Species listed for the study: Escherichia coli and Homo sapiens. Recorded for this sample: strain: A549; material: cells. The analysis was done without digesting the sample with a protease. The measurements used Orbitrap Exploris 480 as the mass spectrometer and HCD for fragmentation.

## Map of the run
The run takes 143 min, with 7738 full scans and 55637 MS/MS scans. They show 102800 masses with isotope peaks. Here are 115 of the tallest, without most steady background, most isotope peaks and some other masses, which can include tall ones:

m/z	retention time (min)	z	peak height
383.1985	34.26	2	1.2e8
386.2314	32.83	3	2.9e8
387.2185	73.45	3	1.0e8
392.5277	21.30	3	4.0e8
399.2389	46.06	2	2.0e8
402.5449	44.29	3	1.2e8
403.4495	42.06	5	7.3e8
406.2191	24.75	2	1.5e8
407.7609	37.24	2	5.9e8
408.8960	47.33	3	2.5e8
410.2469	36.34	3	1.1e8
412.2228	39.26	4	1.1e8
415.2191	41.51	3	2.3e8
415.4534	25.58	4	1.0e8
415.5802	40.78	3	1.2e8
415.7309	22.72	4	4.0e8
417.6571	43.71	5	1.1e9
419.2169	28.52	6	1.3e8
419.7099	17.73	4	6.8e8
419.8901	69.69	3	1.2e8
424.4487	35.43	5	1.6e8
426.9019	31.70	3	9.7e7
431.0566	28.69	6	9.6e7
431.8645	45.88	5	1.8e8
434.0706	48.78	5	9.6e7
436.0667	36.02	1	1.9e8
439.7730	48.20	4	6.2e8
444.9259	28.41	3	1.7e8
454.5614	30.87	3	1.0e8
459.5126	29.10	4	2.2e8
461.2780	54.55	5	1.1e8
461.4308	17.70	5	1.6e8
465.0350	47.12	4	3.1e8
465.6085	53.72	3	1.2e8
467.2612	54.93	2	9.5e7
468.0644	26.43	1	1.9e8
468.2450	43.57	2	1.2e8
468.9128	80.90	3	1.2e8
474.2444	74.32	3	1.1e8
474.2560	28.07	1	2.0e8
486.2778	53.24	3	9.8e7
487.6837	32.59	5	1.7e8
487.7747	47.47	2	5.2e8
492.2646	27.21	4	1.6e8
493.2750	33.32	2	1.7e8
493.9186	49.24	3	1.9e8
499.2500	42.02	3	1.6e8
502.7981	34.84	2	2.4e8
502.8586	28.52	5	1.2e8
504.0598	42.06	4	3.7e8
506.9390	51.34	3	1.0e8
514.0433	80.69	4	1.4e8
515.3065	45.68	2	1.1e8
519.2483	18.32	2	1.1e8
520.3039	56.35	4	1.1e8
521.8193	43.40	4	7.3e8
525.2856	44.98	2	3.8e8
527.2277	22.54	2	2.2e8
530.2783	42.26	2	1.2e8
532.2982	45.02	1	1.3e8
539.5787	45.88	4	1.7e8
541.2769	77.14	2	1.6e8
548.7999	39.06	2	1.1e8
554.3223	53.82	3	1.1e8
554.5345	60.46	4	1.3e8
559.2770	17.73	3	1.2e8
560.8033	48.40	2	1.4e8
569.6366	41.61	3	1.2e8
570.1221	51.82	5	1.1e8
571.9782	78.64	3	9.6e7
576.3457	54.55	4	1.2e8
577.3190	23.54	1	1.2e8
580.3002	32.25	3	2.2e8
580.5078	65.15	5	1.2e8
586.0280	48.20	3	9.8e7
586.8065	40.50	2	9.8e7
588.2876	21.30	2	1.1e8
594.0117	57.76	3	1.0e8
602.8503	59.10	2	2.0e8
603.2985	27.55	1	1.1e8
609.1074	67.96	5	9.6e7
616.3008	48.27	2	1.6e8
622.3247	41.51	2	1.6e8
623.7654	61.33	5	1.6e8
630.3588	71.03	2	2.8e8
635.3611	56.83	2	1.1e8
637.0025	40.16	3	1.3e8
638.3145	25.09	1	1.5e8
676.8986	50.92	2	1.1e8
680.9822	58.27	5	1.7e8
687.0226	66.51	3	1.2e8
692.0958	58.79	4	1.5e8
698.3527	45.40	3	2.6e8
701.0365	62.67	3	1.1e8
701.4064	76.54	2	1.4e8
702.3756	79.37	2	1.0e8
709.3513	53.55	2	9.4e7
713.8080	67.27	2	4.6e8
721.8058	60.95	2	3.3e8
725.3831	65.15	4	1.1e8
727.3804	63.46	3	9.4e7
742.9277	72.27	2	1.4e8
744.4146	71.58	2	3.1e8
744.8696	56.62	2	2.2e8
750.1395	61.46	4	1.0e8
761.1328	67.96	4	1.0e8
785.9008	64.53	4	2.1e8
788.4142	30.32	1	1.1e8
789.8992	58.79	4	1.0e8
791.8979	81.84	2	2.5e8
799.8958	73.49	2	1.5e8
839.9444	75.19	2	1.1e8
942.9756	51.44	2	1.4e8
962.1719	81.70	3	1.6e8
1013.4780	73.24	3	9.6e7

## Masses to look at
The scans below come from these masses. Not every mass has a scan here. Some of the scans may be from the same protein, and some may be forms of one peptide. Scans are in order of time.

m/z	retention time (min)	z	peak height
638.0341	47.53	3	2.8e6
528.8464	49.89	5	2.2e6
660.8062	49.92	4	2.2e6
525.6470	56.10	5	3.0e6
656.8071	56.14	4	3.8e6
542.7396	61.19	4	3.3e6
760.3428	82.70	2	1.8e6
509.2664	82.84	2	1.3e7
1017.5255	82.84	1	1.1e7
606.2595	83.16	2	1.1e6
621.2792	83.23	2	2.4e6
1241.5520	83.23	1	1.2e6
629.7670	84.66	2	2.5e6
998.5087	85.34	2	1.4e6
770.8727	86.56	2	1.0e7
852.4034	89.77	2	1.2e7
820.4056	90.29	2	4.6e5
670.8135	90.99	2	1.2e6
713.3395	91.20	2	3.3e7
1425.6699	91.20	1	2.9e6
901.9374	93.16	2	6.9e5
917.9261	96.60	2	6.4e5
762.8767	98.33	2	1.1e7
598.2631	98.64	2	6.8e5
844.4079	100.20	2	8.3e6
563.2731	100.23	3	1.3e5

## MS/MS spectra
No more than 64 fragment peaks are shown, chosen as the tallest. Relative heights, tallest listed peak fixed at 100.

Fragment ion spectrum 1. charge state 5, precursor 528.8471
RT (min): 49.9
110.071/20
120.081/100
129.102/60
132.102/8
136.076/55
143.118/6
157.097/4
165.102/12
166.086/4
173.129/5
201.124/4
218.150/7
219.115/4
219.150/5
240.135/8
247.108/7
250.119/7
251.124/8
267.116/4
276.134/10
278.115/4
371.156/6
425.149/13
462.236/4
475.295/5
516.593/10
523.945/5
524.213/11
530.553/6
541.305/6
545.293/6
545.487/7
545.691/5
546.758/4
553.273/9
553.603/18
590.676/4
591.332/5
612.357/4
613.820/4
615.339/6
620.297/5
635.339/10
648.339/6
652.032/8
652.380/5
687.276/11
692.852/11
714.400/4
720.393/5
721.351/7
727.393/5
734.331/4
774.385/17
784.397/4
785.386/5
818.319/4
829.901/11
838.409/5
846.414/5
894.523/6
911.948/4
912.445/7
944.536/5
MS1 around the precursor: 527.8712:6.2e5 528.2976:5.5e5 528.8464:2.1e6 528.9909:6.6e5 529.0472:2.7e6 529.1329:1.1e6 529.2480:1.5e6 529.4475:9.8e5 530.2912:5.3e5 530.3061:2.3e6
Labelled peaks: 110.071 [H immonium], 120.081 [F immonium], 136.076 [Y immonium], 201.124 [y2-NH3], 218.150 [y2], 250.119 [a2], 276.134 [int FQ], 278.115 [b2], 425.149 [b3], 462.236 [y13 3+], 475.295 [y5], 516.593 [y14 3+], 524.213 [b4], 541.305 [y10 2+], 612.357 [y6], 635.339 [y12 2+], 687.276 [b5], 692.852 [y13 2+], 774.385 [y14 2+], 818.319 [b6], 829.901 [y15-NH3 2+], 838.409 [y15 2+], 911.948 [y16 2+], 912.445 [y16 2+ iso1], 944.536 [y9]
Proposed peptide: NYM(+15.99)VYMFQYDSTHGKFHGTVKA (confidence 0.99)
Protein: Glyceraldehyde-3-phosphate dehydrogenase (GAPDH, P04406)

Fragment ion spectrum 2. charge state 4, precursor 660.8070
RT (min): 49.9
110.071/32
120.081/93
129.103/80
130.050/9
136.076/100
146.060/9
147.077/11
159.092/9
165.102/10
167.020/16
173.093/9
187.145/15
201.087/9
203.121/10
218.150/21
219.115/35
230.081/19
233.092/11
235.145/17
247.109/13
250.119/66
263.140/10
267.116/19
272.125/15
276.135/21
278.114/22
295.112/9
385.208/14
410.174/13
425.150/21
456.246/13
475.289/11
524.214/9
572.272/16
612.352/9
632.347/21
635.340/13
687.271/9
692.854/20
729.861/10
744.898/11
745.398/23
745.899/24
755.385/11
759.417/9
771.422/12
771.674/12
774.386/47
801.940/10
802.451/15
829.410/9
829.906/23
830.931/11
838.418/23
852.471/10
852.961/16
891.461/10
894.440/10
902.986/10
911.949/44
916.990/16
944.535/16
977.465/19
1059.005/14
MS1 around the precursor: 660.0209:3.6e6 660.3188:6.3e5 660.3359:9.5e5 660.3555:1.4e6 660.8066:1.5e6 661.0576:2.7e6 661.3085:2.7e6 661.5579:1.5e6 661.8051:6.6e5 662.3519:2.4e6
Same neutral mass as scan 1, at another charge and at about the same time. Shared peaks include that scan's y5, y6, y9, y12 2+, y13 2+, y14 2+, y15 2+ and y16 2+.
Labelled peaks: 110.071 [H immonium], 120.081 [F immonium], 136.076 [Y immonium], 218.150 [y2], 235.145 [int VY-CO], 250.119 [a2], 263.140 [int VY], 267.116 [int YM-CO], 276.135 [int FQ], 278.114 [b2], 295.112 [int YM], 410.174 [int YM(+15.99)V], 425.150 [b3], 475.289 [y5], 524.214 [b4], 612.352 [y6], 635.340 [y12 2+], 692.854 [y13 2+], 759.417 [y7], 774.386 [y14 2+], 829.410 [y15-H2O 2+], 829.906 [y15-NH3 2+], 838.418 [y15 2+], 911.949 [y16 2+], 944.535 [y9], 977.465 [y17 2+], 1059.005 [y18 2+]
Proposed peptide: NYM(+15.99)VYMFQYDSTHGKFHGTVKA (confidence 0.99)
Protein: Glyceraldehyde-3-phosphate dehydrogenase (GAPDH, P04406)

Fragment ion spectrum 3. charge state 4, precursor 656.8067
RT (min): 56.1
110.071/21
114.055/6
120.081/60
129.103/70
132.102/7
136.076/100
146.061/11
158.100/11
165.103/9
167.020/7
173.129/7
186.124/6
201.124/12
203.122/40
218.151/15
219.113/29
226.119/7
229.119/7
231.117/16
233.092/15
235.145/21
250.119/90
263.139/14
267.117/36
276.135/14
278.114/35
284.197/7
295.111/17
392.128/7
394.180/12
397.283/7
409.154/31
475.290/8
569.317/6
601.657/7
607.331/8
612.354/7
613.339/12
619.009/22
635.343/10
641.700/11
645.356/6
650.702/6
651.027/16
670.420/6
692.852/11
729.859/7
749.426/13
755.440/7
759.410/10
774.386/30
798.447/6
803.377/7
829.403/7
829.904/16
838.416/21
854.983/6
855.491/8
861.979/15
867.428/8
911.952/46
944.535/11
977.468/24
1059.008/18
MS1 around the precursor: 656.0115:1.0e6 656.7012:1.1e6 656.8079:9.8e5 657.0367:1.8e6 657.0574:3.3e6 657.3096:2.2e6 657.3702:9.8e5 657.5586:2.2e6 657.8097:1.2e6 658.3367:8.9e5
Compared with scan 2, this peptide measures about 16.00 Da lighter. Shared peaks include scan 2's y9, y12 2+, y13 2+, y14 2+, y15 2+, y16 2+, y17 2+ and y18 2+. Moved by the same mass: scan 2's b3 to 409.154.
Labelled peaks: 110.071 [H immonium], 120.081 [F immonium], 136.076 [Y immonium], 186.124 [int GK], 201.124 [y2-NH3], 203.122 [int MV-CO], 218.151 [y2], 231.117 [int MV], 235.145 [int VY-CO], 250.119 [a2], 263.139 [int VY], 267.117 [int YM-CO], 276.135 [int FQ], 278.114 [b2], 295.111 [int YM], 392.128 [b3-NH3], 394.180 [int YMV], 409.154 [b3], 475.290 [y5], 612.354 [y6], 635.343 [y12 2+], 692.852 [y13 2+], 759.410 [y7], 774.386 [y14 2+], 829.403 [y15-H2O 2+], 829.904 [y15-NH3 2+], 838.416 [y15 2+], 911.952 [y16 2+], 944.535 [y9], 977.468 [y17 2+], 1059.008 [y18 2+]
Proposed peptide: NYMVYMFQYDSTHGKFHGTVKA (confidence 0.99)
Protein: Glyceraldehyde-3-phosphate dehydrogenase (GAPDH, P04406)

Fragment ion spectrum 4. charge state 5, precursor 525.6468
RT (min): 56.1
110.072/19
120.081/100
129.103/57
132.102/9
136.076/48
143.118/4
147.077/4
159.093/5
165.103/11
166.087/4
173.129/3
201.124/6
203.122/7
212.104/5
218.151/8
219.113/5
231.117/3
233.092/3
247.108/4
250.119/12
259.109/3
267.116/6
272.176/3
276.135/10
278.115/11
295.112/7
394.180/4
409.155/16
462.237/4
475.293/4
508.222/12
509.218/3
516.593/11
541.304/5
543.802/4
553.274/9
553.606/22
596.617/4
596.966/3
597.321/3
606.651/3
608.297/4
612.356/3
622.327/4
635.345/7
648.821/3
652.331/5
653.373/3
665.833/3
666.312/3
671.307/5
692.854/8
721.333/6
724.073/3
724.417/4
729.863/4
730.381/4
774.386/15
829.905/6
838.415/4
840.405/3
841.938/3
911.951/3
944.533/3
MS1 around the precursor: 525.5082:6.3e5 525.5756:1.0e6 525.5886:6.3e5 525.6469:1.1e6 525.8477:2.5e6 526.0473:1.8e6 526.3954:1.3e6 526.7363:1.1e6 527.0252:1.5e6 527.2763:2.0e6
The same neutral mass as scan 3, in a different charge state and at about the same time. The peaks in common include scan 3's y5, y6, y9, y12 2+, y13 2+, y14 2+, y15 2+ and y16 2+.
Labelled peaks: 110.072 [H immonium], 120.081 [F immonium], 136.076 [Y immonium], 201.124 [y2-NH3], 203.122 [int MV-CO], 218.151 [y2], 231.117 [int MV], 250.119 [a2], 267.116 [int YM-CO], 276.135 [int FQ], 278.115 [b2], 295.112 [int YM], 394.180 [int YMV], 409.155 [b3], 462.237 [y13 3+], 475.293 [y5], 508.222 [b4], 516.593 [y14 3+], 541.304 [y10 2+], 608.297 [y16 3+], 612.356 [y6], 635.345 [y12 2+], 692.854 [y13 2+], 774.386 [y14 2+], 829.905 [y15-NH3 2+], 838.415 [y15 2+], 911.951 [y16 2+], 944.533 [y9]
Proposed peptide: NYMVYMFQYDSTHGKFHGTVKA (confidence 0.99)
Protein: Glyceraldehyde-3-phosphate dehydrogenase (GAPDH, P04406)

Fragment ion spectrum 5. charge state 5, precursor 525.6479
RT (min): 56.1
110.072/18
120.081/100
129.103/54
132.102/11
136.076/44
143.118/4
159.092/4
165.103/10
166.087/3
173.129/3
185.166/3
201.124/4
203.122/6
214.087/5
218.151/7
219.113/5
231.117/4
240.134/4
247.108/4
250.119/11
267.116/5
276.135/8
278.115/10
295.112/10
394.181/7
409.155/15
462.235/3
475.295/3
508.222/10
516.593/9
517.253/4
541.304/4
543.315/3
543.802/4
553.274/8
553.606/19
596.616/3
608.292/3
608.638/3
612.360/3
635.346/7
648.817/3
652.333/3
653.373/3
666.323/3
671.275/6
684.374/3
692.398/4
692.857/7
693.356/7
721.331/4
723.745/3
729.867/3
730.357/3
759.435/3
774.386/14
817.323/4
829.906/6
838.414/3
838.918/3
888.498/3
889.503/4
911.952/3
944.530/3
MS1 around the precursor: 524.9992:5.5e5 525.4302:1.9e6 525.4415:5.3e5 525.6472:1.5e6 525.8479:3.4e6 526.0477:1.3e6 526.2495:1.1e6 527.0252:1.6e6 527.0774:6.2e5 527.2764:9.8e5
Same neutral mass as scan 3, at another charge and at about the same time. The peaks in common include scan 3's y2, y5, y9, y12 2+, y13 2+, y14 2+, y15 2+ and y16 2+.
Labelled peaks: 110.072 [H immonium], 120.081 [F immonium], 136.076 [Y immonium], 201.124 [y2-NH3], 203.122 [int MV-CO], 218.151 [y2], 231.117 [int MV], 250.119 [a2], 267.116 [int YM-CO], 276.135 [int FQ], 278.115 [b2], 295.112 [int YM], 394.181 [int YMV], 409.155 [b3], 462.235 [y13 3+], 475.295 [y5], 508.222 [b4], 516.593 [y14 3+], 541.304 [y10 2+], 608.292 [y16 3+], 635.346 [y12 2+], 671.275 [b5], 692.857 [y13 2+], 693.356 [y13 2+ iso1], 774.386 [y14 2+], 829.906 [y15-NH3 2+], 838.414 [y15 2+], 838.918 [y15 2+ iso1], 911.952 [y16 2+], 944.530 [y9]
Proposed peptide: NYMVYMFQYDSTHGKFHGTVKA (confidence 0.99)
Protein: Glyceraldehyde-3-phosphate dehydrogenase (GAPDH, P04406)

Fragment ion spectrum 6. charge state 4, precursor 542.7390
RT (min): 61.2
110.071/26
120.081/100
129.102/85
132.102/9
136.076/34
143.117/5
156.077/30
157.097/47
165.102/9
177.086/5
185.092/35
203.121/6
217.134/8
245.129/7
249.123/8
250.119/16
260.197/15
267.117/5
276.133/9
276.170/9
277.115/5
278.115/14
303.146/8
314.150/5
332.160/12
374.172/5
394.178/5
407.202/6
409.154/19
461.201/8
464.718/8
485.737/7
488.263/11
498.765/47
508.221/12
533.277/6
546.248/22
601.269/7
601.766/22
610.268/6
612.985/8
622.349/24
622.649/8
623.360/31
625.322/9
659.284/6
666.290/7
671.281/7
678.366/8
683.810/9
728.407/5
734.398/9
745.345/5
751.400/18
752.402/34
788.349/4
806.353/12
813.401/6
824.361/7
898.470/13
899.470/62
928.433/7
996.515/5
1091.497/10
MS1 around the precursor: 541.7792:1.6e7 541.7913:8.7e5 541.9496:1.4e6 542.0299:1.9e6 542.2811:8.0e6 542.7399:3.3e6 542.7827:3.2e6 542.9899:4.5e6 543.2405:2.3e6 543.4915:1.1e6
Relative to scan 4, the neutral mass is about 456.27 Da lighter. Shared peaks include scan 4's b2, b3 and b4. Shifted by that mass, divided by the ion's charge: that scan's y9 to 488.263 (y4 here), y12 2+ to 407.202 (y7 2+ here), y13 2+ to 464.718 (y8 2+ here), y14 2+ to 546.248 (y9 2+ here), y15 2+ to 610.268 (y10 2+ here).
Labelled peaks: 110.071 [H immonium], 120.081 [F immonium], 136.076 [Y immonium], 156.077 [y1], 250.119 [a2], 278.115 [b2], 303.146 [y2], 394.178 [int YMV], 407.202 [y7 2+], 409.154 [b3], 464.718 [y8 2+], 488.263 [y4], 508.221 [b4], 546.248 [y9 2+], 601.269 [y10-H2O 2+], 601.766 [y10-NH3 2+], 610.268 [y10 2+], 625.322 [y5], 671.281 [b5], 683.810 [y11 2+], 813.401 [y7], 928.433 [y8], 1091.497 [y9]
Proposed peptide: NYMVYMFQYDSTHGKFH (confidence 0.99)
Protein: Glyceraldehyde-3-phosphate dehydrogenase (GAPDH, P04406)

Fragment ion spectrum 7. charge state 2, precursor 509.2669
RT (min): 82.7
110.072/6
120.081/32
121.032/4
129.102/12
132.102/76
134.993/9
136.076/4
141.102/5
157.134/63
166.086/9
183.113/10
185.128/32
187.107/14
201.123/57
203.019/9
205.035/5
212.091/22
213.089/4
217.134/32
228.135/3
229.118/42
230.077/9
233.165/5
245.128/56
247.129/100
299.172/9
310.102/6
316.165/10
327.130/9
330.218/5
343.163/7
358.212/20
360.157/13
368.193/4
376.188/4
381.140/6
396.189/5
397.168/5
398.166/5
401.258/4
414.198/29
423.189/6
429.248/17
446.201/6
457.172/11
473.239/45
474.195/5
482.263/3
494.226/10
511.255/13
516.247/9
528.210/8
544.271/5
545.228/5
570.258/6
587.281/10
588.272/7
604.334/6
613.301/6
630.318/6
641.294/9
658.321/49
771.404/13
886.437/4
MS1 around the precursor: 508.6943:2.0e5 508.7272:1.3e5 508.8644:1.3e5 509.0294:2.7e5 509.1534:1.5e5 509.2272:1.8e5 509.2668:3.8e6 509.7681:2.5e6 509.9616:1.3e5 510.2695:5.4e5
Labelled peaks: 120.081 [F immonium], 132.102 [y1], 157.134 [a2], 185.128 [b2], 213.089 [int DP], 217.134 [int PF-CO], 228.135 [int IN], 229.118 [y2-H2O], 230.077 [int ND], 245.128 [int PF], 247.129 [y2], 299.172 [b3], 327.130 [int NDP], 343.163 [int IND], 358.212 [int PFI], 360.157 [int DPF], 376.188 [int FID], 396.189 [b4-H2O], 397.168 [b4-NH3], 414.198 [b4], 473.239 [int DPFI], 474.195 [int NDPF], 494.226 [b5-NH3], 511.255 [b5], 604.334 [y5], 641.294 [b6-NH3], 658.321 [b6], 771.404 [b7], 886.437 [b8]
Proposed peptide: AINDPFIDL (confidence 0.98)
Protein: Glyceraldehyde-3-phosphate dehydrogenase (GAPDH, P04406)

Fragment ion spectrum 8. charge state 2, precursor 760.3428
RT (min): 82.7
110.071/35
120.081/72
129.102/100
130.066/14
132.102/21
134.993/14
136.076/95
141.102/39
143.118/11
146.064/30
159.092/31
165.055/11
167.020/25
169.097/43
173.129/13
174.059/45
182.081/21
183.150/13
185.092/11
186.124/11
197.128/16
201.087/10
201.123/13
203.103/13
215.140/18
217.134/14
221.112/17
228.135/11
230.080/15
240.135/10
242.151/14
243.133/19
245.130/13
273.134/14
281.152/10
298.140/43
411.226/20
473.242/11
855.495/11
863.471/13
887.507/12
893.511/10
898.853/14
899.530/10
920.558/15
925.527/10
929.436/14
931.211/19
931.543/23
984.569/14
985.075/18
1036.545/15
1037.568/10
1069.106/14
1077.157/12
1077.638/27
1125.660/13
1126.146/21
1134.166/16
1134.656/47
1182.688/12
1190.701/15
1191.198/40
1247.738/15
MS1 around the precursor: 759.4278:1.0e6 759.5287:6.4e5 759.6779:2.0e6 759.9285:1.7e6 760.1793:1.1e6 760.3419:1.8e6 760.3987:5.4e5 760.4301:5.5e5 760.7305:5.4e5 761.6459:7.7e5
Labelled peaks: 120.081 [F immonium], 136.076 [Y immonium], 182.081 [y1], 230.080 [b2], 281.152 [y2], 929.436 [b8]
Proposed peptide: NDPFIDLNYM(+15.99)VY (confidence 0.90)
Protein: Glyceraldehyde-3-phosphate dehydrogenase (GAPDH, P04406)

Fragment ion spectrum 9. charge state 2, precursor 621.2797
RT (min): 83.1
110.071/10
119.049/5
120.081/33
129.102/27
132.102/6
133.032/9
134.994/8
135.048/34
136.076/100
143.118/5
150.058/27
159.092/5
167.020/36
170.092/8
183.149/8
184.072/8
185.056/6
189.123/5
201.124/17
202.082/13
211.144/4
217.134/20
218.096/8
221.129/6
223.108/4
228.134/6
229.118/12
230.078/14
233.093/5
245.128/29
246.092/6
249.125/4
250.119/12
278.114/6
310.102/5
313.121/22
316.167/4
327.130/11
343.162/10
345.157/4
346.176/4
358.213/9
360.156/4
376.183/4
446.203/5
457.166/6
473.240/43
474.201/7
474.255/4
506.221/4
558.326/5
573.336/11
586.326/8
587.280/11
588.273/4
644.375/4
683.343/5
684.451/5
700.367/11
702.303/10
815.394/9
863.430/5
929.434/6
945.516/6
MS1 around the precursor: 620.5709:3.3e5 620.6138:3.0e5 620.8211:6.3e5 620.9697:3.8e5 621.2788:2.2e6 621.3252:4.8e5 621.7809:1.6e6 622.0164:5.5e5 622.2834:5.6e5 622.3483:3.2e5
Labelled peaks: 120.081 [F immonium], 136.076 [Y immonium], 150.058 [y1], 202.082 [a2], 230.078 [b2], 310.102 [b3-NH3], 313.121 [y2], 327.130 [b3], 343.162 [int DLN], 358.213 [int PFI], 360.156 [int DPF], 446.203 [a4], 457.166 [b4-NH3], 473.240 [int DPFI], 474.201 [b4], 506.221 [int DLNY], 586.326 [int PFIDL], 587.280 [b5], 700.367 [int PFIDLN], 702.303 [b6], 815.394 [b7], 929.434 [b8]
Proposed peptide: NDPFIDLNYM (confidence 0.99)
Protein: Glyceraldehyde-3-phosphate dehydrogenase (GAPDH, P04406)

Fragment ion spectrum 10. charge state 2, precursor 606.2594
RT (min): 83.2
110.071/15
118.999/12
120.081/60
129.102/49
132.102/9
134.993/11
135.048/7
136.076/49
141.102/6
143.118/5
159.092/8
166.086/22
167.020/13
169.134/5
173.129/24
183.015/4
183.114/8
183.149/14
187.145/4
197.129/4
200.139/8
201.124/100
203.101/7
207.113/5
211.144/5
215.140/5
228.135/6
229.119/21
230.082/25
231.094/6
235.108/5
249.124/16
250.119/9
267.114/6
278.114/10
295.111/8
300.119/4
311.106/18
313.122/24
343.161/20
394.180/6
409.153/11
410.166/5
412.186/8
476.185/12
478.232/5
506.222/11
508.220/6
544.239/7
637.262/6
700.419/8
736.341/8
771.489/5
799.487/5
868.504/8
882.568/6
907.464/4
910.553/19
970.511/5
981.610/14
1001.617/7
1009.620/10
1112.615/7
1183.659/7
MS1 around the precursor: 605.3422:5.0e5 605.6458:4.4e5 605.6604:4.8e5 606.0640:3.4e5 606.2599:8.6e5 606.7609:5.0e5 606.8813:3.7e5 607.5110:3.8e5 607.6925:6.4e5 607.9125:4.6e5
Labelled peaks: 120.081 [F immonium], 136.076 [Y immonium], 166.086 [y1], 200.139 [int LN-CO], 201.124 [a2], 228.135 [int LN], 229.119 [b2], 249.124 [y2-CH4SO], 250.119 [int NY-CO], 278.114 [int NY], 295.111 [y2-H2O], 311.106 [int YM(+15.99)], 313.122 [y2], 343.161 [b3], 394.180 [int YMV], 409.153 [int NYM], 412.186 [y3-CH4SO], 476.185 [y3], 478.232 [a4], 506.222 [b4], 508.220 [int NYMV], 637.262 [b5], 736.341 [b6]
Proposed peptide: DLNYMVYM(+15.99)F (confidence 0.99)
Protein: Glyceraldehyde-3-phosphate dehydrogenase (GAPDH, P04406)

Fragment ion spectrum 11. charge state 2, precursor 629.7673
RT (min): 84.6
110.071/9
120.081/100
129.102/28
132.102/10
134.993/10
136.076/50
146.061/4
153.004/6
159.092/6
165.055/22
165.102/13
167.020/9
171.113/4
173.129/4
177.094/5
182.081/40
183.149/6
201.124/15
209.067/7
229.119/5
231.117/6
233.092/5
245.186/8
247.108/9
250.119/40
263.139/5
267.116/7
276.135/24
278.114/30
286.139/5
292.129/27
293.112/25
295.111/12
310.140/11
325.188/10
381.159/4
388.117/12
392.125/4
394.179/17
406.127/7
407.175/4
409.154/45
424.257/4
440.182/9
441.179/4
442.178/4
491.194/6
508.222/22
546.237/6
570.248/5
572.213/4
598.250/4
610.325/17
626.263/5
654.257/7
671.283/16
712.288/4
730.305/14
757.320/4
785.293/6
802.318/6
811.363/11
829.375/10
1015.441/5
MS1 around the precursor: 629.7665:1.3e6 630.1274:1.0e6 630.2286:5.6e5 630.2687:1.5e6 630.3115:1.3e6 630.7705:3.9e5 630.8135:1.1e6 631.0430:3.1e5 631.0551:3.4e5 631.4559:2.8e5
Compared with scan 6, the neutral mass is about 909.41 Da lighter. Shared peaks include that scan's b2, b3, b4 and b5.
Labelled peaks: 120.081 [F immonium], 136.076 [Y immonium], 182.081 [y1], 231.117 [int MV], 250.119 [a2], 263.139 [int VY], 267.116 [int YM-CO], 276.135 [int FQ], 278.114 [b2], 292.129 [y2-H2O], 293.112 [y2-NH3], 295.111 [int YM], 310.140 [y2], 381.159 [a3], 392.125 [b3-NH3], 394.179 [int YMV], 407.175 [int MFQ], 409.154 [b3], 440.182 [y3-NH3], 442.178 [int YMF], 491.194 [b4-NH3], 508.222 [b4], 654.257 [b5-NH3], 671.283 [b5], 785.293 [b6-NH3]
Proposed peptide: NYMVYMFQY (confidence 0.99)
Protein: Glyceraldehyde-3-phosphate dehydrogenase (GAPDH, P04406)

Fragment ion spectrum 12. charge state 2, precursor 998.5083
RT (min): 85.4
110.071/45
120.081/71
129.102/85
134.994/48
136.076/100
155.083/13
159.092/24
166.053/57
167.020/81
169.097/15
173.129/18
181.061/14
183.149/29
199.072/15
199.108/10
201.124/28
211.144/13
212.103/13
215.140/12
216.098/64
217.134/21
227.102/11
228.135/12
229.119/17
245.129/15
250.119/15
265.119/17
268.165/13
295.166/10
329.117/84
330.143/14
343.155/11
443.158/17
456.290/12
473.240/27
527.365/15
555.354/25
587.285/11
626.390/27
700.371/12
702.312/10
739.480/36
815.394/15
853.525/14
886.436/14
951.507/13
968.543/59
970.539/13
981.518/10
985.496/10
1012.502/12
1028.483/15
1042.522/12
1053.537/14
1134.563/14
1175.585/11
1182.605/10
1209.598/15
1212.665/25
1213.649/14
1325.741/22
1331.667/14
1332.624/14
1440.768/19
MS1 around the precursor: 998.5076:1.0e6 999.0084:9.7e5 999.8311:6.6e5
Labelled peaks: 120.081 [F immonium], 136.076 [Y immonium], 166.053 [y1], 211.144 [b2-NH3], 265.119 [y2-CH4SO], 329.117 [y2], 443.158 [y3], 456.290 [b4], 473.240 [int DPFI], 555.354 [b5], 626.390 [b6], 700.371 [int PFIDLN], 739.480 [b7], 853.525 [b8], 951.507 [b9-NH3], 968.543 [b9], 1028.483 [y8], 1212.665 [b11], 1325.741 [b12], 1440.768 [b13]
Proposed peptide: KVDIVAINDPFIDLNYM(+15.99) (confidence 0.99)
Protein: Glyceraldehyde-3-phosphate dehydrogenase (GAPDH, P04406)

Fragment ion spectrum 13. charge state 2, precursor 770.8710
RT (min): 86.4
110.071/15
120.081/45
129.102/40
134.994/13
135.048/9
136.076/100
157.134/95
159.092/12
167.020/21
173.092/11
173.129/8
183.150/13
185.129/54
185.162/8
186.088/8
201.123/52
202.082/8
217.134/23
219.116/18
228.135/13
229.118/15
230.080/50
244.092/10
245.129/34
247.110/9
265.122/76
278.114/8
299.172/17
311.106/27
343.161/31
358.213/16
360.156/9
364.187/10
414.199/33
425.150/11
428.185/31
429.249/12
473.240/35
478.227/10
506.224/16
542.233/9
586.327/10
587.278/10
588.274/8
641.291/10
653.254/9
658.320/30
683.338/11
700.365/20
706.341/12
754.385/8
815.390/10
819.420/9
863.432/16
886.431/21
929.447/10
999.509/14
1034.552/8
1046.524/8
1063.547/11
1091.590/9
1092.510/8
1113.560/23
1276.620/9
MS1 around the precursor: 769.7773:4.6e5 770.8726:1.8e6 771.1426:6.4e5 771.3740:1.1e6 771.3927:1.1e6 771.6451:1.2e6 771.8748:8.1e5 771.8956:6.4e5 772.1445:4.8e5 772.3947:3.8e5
Compared with scan 7, the neutral mass is about 523.21 Da heavier. The peaks in common include that scan's b2, b3, b4, b6 and b8.
Labelled peaks: 120.081 [F immonium], 136.076 [Y immonium], 157.134 [a2], 185.129 [b2], 201.123 [y2-CH4SO], 217.134 [int PF-CO], 228.135 [int IN], 229.118 [int ID], 245.129 [int PF], 247.110 [y2-H2O], 265.122 [y2], 278.114 [int NY], 299.172 [b3], 311.106 [int YM(+15.99)], 343.161 [int IND], 358.213 [int PFI], 360.156 [int DPF], 364.187 [y3-CH4SO], 414.199 [b4], 425.150 [int NYM(+15.99)], 428.185 [y3], 473.240 [int DPFI], 478.227 [y4-CH4SO], 506.224 [int DLNY], 542.233 [y4], 586.327 [int PFIDL], 641.291 [b6-NH3], 658.320 [b6], 700.365 [int PFIDLN], 706.341 [y6-CH4SO], 754.385 [b7-NH3], 819.420 [y7-CH4SO], 886.431 [b8], 999.509 [b9], 1063.547 [y9-CH4SO], 1113.560 [b10], 1276.620 [b11]
Proposed peptide: AINDPFIDLNYM(+15.99)V (confidence 0.99)
Protein: Glyceraldehyde-3-phosphate dehydrogenase (GAPDH, P04406)

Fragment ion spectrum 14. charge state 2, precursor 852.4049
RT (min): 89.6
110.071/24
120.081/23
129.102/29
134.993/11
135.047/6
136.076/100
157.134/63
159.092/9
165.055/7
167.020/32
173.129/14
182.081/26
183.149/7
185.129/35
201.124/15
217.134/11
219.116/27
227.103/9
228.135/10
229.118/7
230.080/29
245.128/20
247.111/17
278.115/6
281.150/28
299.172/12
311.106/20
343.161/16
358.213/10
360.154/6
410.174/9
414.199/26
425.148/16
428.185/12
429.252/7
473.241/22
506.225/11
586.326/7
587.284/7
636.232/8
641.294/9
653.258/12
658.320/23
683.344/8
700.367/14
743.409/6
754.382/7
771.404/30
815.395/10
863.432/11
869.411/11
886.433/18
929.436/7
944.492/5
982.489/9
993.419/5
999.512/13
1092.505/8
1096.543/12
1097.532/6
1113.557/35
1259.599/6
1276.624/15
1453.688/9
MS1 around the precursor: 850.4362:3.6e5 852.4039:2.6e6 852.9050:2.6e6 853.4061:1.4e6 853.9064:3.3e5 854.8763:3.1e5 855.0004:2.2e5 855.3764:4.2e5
Relative to scan 13, this peptide measures about 163.07 Da heavier. Recurring here: that scan's b2, b3, b4, b6, b8, b9, b10 and b11. Moved by the same mass: that scan's y2 to 428.185 (y3 here).
Labelled peaks: 120.081 [F immonium], 136.076 [Y immonium], 157.134 [a2], 182.081 [y1], 185.129 [b2], 201.124 [int ID-CO], 217.134 [int PF-CO], 219.116 [int M(+15.99)V-CO], 228.135 [int IN], 229.118 [int ID], 245.128 [int PF], 247.111 [int M(+15.99)V], 278.115 [int NY], 281.150 [y2], 299.172 [b3], 311.106 [int YM(+15.99)], 343.161 [int IND], 358.213 [int PFI], 360.154 [int DPF], 410.174 [y3-H2O], 414.199 [b4], 425.148 [int NYM(+15.99)], 428.185 [y3], 473.241 [int DPFI], 506.225 [int DLNY], 586.326 [int PFIDL], 641.294 [b6-NH3], 658.320 [b6], 700.367 [int PFIDLN], 743.409 [a7], 754.382 [b7-NH3], 771.404 [b7], 869.411 [b8-NH3], 886.433 [b8], 982.489 [b9-NH3], 999.512 [b9], 1113.557 [b10], 1259.599 [b11-NH3], 1276.624 [b11]
Proposed peptide: AINDPFIDLNYM(+15.99)VY (confidence 0.99)
Protein: Glyceraldehyde-3-phosphate dehydrogenase (GAPDH, P04406)

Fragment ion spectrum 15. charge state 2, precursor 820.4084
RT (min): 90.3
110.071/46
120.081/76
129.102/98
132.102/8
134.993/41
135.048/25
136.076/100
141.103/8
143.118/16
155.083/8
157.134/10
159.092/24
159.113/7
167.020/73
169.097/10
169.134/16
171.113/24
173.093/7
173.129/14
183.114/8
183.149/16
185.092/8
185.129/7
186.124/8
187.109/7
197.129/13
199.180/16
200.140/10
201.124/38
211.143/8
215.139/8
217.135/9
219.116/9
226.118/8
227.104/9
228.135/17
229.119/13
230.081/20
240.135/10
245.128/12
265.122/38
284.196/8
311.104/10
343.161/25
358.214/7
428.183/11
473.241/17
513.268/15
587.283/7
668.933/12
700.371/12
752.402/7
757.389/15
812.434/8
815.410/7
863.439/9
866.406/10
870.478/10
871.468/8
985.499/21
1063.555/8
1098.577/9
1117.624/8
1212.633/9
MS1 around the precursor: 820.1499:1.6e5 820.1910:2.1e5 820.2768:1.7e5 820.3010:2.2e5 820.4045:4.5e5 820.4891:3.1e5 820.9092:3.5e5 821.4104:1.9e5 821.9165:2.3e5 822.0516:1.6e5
Against scan 13, this peptide measures about 99.07 Da heavier. The peaks in common include scan 13's y2 and y3. Shifted by that mass: that scan's b2 to 284.196 (b3 here), b4 to 513.268 (b5 here), b6 to 757.389 (b7 here), b8 to 985.499 (b9 here), b9 to 1098.577 (b10 here).
Labelled peaks: 120.081 [F immonium], 136.076 [Y immonium], 143.118 [a2], 171.113 [b2], 201.124 [y2-CH4SO], 265.122 [y2], 284.196 [b3], 343.161 [int IND], 358.214 [int PFI], 428.183 [y3], 473.241 [int DPFI], 513.268 [b5], 700.371 [int PFIDLN], 757.389 [b7], 866.406 [y7-NH3], 870.478 [b8], 985.499 [b9], 1098.577 [b10], 1212.633 [b11]
Proposed peptide: VAINDPFIDLNYM(+15.99)V (confidence 0.98)
Protein: Glyceraldehyde-3-phosphate dehydrogenase (GAPDH, P04406)

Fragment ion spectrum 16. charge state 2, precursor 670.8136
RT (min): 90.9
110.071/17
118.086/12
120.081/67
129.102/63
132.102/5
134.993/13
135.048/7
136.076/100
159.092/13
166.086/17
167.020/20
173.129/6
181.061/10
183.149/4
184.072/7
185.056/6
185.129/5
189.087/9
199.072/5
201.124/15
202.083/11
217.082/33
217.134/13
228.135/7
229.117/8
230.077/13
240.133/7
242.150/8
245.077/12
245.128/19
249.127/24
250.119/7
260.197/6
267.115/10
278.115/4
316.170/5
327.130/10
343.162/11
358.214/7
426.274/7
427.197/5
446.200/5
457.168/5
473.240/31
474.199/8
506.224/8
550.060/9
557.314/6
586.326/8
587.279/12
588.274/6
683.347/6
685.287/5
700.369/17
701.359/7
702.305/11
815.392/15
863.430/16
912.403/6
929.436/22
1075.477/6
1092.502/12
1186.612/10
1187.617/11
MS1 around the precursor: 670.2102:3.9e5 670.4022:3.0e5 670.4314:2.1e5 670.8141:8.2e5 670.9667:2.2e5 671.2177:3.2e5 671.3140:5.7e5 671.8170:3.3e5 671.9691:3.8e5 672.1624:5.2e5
Against scan 9, this peptide measures about 99.07 Da heavier. Recurring here: that scan's b2, b3, b4, b5, b6, b7 and b8. Moved by the same mass: scan 9's y1 to 249.127 (y2 here).
Labelled peaks: 118.086 [y1], 120.081 [F immonium], 136.076 [Y immonium], 202.083 [a2], 230.077 [b2], 249.127 [y2], 327.130 [b3], 343.162 [int DLN], 358.214 [int PFI], 446.200 [a4], 457.168 [b4-NH3], 473.240 [int DPFI], 474.199 [b4], 506.224 [int DLNY], 586.326 [int PFIDL], 587.279 [b5], 685.287 [b6-NH3], 700.369 [int PFIDLN], 702.305 [b6], 815.392 [b7], 912.403 [b8-NH3], 929.436 [b8], 1075.477 [b9-NH3], 1092.502 [b9]
Proposed peptide: NDPFIDLNYMV (confidence 0.99)
Protein: Glyceraldehyde-3-phosphate dehydrogenase (GAPDH, P04406)

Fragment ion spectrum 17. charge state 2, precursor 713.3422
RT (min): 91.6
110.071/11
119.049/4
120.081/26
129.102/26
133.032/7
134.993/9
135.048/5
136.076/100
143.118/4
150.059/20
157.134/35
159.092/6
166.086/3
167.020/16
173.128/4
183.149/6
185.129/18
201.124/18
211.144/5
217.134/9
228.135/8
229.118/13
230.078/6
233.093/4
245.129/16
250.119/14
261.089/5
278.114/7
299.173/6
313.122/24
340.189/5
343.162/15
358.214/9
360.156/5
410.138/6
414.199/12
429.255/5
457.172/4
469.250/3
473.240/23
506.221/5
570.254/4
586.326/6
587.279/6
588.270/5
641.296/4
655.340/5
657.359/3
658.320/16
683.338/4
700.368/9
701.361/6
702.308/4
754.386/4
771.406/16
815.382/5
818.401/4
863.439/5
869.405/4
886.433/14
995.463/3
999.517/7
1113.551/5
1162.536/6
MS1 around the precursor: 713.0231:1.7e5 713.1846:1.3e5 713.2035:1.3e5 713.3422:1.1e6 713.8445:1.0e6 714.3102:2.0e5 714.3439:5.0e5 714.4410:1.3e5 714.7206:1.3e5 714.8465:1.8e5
Compared with scan 9, this peptide measures about 184.12 Da heavier. The peaks in common include that scan's y1 and y2. Shifted by that mass: scan 9's b2 to 414.199 (b4 here), b4 to 658.320 (b6 here), b5 to 771.406 (b7 here), b6 to 886.433 (b8 here), b7 to 999.517 (b9 here).
Labelled peaks: 120.081 [F immonium], 136.076 [Y immonium], 150.059 [y1], 157.134 [a2], 185.129 [b2], 201.124 [int ID-CO], 217.134 [int PF-CO], 228.135 [int IN], 229.118 [int ID], 230.078 [int ND], 245.129 [int PF], 250.119 [int NY-CO], 278.114 [int NY], 299.173 [b3], 313.122 [y2], 343.162 [int IND], 358.214 [int PFI], 360.156 [int DPF], 410.138 [y3-NH3], 414.199 [b4], 473.240 [int DPFI], 506.221 [int DLNY], 586.326 [int PFIDL], 641.296 [b6-NH3], 658.320 [b6], 700.368 [int PFIDLN], 771.406 [b7], 869.405 [b8-NH3], 886.433 [b8], 995.463 [y8-NH3], 999.517 [b9], 1113.551 [b10]
Proposed peptide: AINDPFIDLNYM (confidence 0.99)
Protein: Glyceraldehyde-3-phosphate dehydrogenase (GAPDH, P04406)

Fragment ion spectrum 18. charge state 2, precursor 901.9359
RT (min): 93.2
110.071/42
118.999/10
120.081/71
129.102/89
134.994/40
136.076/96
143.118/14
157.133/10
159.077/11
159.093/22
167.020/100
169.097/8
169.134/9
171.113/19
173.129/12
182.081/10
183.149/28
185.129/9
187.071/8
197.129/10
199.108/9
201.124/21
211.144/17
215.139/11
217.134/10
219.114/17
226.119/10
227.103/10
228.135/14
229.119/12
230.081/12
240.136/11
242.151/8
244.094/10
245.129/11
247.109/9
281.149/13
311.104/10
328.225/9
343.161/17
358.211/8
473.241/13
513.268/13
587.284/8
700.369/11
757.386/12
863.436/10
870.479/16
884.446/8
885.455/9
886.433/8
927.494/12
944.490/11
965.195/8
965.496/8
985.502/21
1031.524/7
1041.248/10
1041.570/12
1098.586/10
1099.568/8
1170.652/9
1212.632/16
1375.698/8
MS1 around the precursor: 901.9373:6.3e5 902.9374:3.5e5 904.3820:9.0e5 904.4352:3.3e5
Relative to scan 14, the neutral mass is about 99.06 Da heavier. Recurring here: scan 14's y1 and y2. Moved by the same mass: scan 14's b4 to 513.268 (b5 here), b6 to 757.386 (b7 here), b7 to 870.479 (b8 here), b8 to 985.502 (b9 here), b9 to 1098.586 (b10 here).
Labelled peaks: 120.081 [F immonium], 136.076 [Y immonium], 143.118 [a2], 171.113 [b2], 182.081 [y1], 281.149 [y2], 343.161 [int IND], 358.211 [int PFI], 473.241 [int DPFI], 513.268 [b5], 700.369 [int PFIDLN], 757.386 [b7], 870.479 [b8], 985.502 [b9], 1098.586 [b10], 1212.632 [b11], 1375.698 [b12]
Proposed peptide: VAINDPFIDLNYM(+15.99)VY (confidence 0.99)
Protein: Glyceraldehyde-3-phosphate dehydrogenase (GAPDH, P04406)

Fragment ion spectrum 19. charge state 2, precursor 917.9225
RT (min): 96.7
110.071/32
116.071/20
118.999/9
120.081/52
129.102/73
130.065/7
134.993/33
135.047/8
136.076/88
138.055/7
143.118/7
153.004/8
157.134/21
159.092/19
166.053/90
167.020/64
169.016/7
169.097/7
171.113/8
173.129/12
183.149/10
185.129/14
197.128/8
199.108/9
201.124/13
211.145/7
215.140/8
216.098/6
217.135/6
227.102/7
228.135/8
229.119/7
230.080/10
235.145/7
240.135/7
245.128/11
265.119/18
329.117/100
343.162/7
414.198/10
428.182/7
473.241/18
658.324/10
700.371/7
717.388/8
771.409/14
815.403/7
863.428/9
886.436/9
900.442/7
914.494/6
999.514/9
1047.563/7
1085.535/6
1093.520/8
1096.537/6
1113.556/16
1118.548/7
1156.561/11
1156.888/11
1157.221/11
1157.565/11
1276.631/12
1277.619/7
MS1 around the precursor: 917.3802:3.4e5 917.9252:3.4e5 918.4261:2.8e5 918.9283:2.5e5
Relative to scan 14, the neutral mass is about 131.04 Da heavier. The peaks in common include that scan's b2, b4, b6, b7, b8, b9, b10 and b11.
Labelled peaks: 120.081 [F immonium], 136.076 [Y immonium], 157.134 [a2], 166.053 [y1], 185.129 [b2], 201.124 [int ID-CO], 217.135 [int PF-CO], 228.135 [int IN], 229.119 [int ID], 245.128 [int PF], 265.119 [y2-CH4SO], 329.117 [y2], 343.162 [int IND], 414.198 [b4], 428.182 [y3], 473.241 [int DPFI], 658.324 [b6], 700.371 [int PFIDLN], 771.409 [b7], 886.436 [b8], 999.514 [b9], 1096.537 [b10-NH3], 1113.556 [b10], 1276.631 [b11]
Proposed peptide: AINDPFIDLNYMVYM(+15.99) (confidence 0.99)
Protein: Glyceraldehyde-3-phosphate dehydrogenase (GAPDH, P04406)

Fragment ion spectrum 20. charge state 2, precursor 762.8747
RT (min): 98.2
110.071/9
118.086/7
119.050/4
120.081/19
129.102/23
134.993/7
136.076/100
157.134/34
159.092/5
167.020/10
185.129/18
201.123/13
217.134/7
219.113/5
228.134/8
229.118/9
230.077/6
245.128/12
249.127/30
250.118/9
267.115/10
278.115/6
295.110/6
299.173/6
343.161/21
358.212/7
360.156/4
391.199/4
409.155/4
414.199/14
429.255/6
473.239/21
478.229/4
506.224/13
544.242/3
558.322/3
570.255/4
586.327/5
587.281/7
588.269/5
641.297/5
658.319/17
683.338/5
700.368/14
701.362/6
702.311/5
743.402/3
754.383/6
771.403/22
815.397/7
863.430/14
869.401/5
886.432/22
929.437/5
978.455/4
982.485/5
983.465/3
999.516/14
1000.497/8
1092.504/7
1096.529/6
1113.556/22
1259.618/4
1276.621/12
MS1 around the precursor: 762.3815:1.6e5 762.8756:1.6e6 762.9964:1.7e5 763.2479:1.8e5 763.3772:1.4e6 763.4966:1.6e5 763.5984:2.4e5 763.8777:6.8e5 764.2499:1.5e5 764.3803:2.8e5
Relative to scan 13, the neutral mass is about 15.99 Da lighter. Recurring here: that scan's b2, b3, b4, b6, b8, b9, b10 and b11. Shifted by that mass: that scan's y2 to 249.127.
Labelled peaks: 118.086 [y1], 120.081 [F immonium], 136.076 [Y immonium], 157.134 [a2], 185.129 [b2], 201.123 [int ID-CO], 217.134 [int PF-CO], 228.134 [int IN], 229.118 [int ID], 230.077 [int ND], 245.128 [int PF], 249.127 [y2], 250.118 [int NY-CO], 267.115 [int YM-CO], 278.115 [int NY], 295.110 [int YM], 299.173 [b3], 343.161 [int IND], 358.212 [int PFI], 360.156 [int DPF], 391.199 [int LNY], 409.155 [int NYM], 414.199 [b4], 473.239 [int DPFI], 506.224 [int DLNY], 586.327 [int PFIDL], 641.297 [b6-NH3], 658.319 [b6], 700.368 [int PFIDLN], 754.383 [b7-NH3], 771.403 [b7], 869.401 [b8-NH3], 886.432 [b8], 982.485 [b9-NH3], 999.516 [b9], 1096.529 [b10-NH3], 1113.556 [b10], 1276.621 [b11]
Proposed peptide: AINDPFIDLNYMV (confidence 0.99)
Protein: Glyceraldehyde-3-phosphate dehydrogenase (GAPDH, P04406)

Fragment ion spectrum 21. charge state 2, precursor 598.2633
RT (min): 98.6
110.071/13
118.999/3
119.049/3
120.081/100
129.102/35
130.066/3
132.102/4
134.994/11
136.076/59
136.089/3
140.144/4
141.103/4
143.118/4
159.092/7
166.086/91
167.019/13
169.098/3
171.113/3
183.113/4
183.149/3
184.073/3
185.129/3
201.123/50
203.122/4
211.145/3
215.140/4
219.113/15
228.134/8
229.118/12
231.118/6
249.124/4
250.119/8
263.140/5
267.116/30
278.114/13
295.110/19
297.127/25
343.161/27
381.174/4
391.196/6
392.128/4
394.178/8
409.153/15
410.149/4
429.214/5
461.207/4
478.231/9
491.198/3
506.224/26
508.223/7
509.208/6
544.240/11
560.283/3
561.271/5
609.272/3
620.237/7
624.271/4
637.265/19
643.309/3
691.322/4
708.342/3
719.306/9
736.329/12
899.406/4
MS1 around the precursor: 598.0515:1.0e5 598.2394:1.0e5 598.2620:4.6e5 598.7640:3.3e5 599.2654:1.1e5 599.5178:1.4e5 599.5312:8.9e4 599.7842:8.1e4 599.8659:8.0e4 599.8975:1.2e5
Against scan 10, the neutral mass is about 15.99 Da lighter. Shared peaks include that scan's b2, b3, b4, b5, b6 and y1. Moved by the same mass: that scan's y2 to 297.127.
Labelled peaks: 120.081 [F immonium], 136.076 [Y immonium], 166.086 [y1], 201.123 [a2], 203.122 [int MV-CO], 228.134 [int LN], 229.118 [b2], 231.118 [int MV], 250.119 [int NY-CO], 263.140 [int VY], 267.116 [int YM-CO], 278.114 [int NY], 295.110 [int YM], 297.127 [y2], 343.161 [b3], 391.196 [int LNY], 394.178 [int YMV], 409.153 [int NYM], 478.231 [a4], 506.224 [b4], 508.223 [int NYMV], 609.272 [a5], 620.237 [b5-NH3], 637.265 [b5], 708.342 [a6], 719.306 [b6-NH3], 736.329 [b6]
Proposed peptide: DLNYMVYMF (confidence 0.99)
Protein: Glyceraldehyde-3-phosphate dehydrogenase (GAPDH, P04406)

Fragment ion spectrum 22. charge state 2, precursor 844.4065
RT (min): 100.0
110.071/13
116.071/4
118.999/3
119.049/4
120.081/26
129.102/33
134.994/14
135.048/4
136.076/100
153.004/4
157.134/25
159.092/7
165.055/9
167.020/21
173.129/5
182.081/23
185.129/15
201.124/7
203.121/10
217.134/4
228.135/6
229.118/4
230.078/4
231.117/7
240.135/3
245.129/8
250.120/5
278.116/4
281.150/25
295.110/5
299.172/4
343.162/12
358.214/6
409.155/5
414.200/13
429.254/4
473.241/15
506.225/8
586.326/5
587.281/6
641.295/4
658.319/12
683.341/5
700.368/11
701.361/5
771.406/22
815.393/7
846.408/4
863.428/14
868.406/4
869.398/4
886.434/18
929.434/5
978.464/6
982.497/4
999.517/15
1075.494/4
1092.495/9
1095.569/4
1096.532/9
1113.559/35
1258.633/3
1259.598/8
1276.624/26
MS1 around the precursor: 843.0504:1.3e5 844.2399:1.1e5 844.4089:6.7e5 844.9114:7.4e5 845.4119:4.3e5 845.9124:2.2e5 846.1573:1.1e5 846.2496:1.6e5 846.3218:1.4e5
Relative to scan 14, this peptide measures about 16.00 Da lighter. Recurring here: scan 14's b6, b7, b8, b9, b10, b11, y1 and y2.
Labelled peaks: 120.081 [F immonium], 136.076 [Y immonium], 157.134 [a2], 182.081 [y1], 185.129 [b2], 201.124 [int ID-CO], 203.121 [int MV-CO], 217.134 [int PF-CO], 228.135 [int IN], 229.118 [int ID], 230.078 [int ND], 231.117 [int MV], 245.129 [int PF], 250.120 [int NY-CO], 278.116 [int NY], 281.150 [y2], 295.110 [int YM], 299.172 [b3], 343.162 [int IND], 358.214 [int PFI], 409.155 [int NYM], 414.200 [b4], 473.241 [int DPFI], 506.225 [int DLNY], 586.326 [int PFIDL], 641.295 [b6-NH3], 658.319 [b6], 700.368 [int PFIDLN], 771.406 [b7], 869.398 [b8-NH3], 886.434 [b8], 982.497 [b9-NH3], 999.517 [b9], 1096.532 [b10-NH3], 1113.559 [b10], 1259.598 [b11-NH3], 1276.624 [b11]
Proposed peptide: AINDPFIDLNYMVY (confidence 0.99)
Protein: Glyceraldehyde-3-phosphate dehydrogenase (GAPDH, P04406)

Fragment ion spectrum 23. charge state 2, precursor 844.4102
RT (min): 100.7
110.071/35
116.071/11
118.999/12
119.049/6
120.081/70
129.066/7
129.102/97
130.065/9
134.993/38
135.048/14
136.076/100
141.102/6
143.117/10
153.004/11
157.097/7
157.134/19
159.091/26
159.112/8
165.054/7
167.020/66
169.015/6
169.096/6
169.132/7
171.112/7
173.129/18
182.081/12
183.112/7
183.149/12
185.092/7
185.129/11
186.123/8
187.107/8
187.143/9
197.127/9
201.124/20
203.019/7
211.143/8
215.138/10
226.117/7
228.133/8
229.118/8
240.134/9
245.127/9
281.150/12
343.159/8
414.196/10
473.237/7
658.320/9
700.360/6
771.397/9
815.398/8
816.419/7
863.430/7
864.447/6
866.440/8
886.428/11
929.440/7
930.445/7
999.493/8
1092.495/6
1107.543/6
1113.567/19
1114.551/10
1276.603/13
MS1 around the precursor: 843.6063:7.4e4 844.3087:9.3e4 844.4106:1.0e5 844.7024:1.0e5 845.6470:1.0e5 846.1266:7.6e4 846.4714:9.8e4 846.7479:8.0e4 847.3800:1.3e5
Same precursor as scan 22. Recurring here: scan 22's b4, b6, b7, b8, b10, b11, y1 and y2.
Labelled peaks: 120.081 [F immonium], 136.076 [Y immonium], 157.134 [a2], 182.081 [y1], 185.129 [b2], 281.150 [y2], 343.159 [int IND], 414.196 [b4], 473.237 [int DPFI], 658.320 [b6], 700.360 [int PFIDLN], 771.397 [b7], 886.428 [b8], 1113.567 [b10], 1276.603 [b11]
Proposed peptide: AINDPFIDLNYMVY (confidence 0.90)
Protein: Glyceraldehyde-3-phosphate dehydrogenase (GAPDH, P04406)

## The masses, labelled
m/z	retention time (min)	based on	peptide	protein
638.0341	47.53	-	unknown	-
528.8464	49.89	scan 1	NYM(+15.99)VYMFQYDSTHGKFHGTVKA	GAPDH
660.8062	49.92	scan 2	NYM(+15.99)VYMFQYDSTHGKFHGTVKA	GAPDH
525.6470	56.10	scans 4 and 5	NYMVYMFQYDSTHGKFHGTVKA	GAPDH
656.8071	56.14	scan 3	NYMVYMFQYDSTHGKFHGTVKA	GAPDH
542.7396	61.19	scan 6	NYMVYMFQYDSTHGKFH	GAPDH
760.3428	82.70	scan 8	NDPFIDLNYM(+15.99)VY	GAPDH
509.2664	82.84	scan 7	AINDPFIDL	GAPDH
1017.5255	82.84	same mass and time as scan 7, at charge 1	AINDPFIDL	GAPDH
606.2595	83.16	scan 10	DLNYMVYM(+15.99)F	GAPDH
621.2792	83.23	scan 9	NDPFIDLNYM	GAPDH
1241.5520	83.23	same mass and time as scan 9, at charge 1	NDPFIDLNYM	GAPDH
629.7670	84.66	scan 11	NYMVYMFQY	GAPDH
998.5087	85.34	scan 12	KVDIVAINDPFIDLNYM(+15.99)	GAPDH
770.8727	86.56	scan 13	AINDPFIDLNYM(+15.99)V	GAPDH
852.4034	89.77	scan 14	AINDPFIDLNYM(+15.99)VY	GAPDH
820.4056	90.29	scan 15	VAINDPFIDLNYM(+15.99)V	GAPDH
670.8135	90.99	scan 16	NDPFIDLNYMV	GAPDH
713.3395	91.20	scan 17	AINDPFIDLNYM	GAPDH
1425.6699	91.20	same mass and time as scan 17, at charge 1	AINDPFIDLNYM	GAPDH
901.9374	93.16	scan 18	VAINDPFIDLNYM(+15.99)VY	GAPDH
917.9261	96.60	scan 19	AINDPFIDLNYMVYM(+15.99)	GAPDH
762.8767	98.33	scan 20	AINDPFIDLNYMV	GAPDH
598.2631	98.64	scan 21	DLNYMVYMF	GAPDH
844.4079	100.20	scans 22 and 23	AINDPFIDLNYMVY	GAPDH
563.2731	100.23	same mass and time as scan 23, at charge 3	AINDPFIDLNYMVY	GAPDH

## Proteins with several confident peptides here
- Scans 1, 2, 3, 4, 5, 6, 7, 8, 9, 10, 11, 12, 13, 14, 15, 16, 17, 18, 19, 20, 21, 22 and 23: 15 peptides of Glyceraldehyde-3-phosphate dehydrogenase (GAPDH, P04406). These scans cover residues 27-62 of its 335 residues.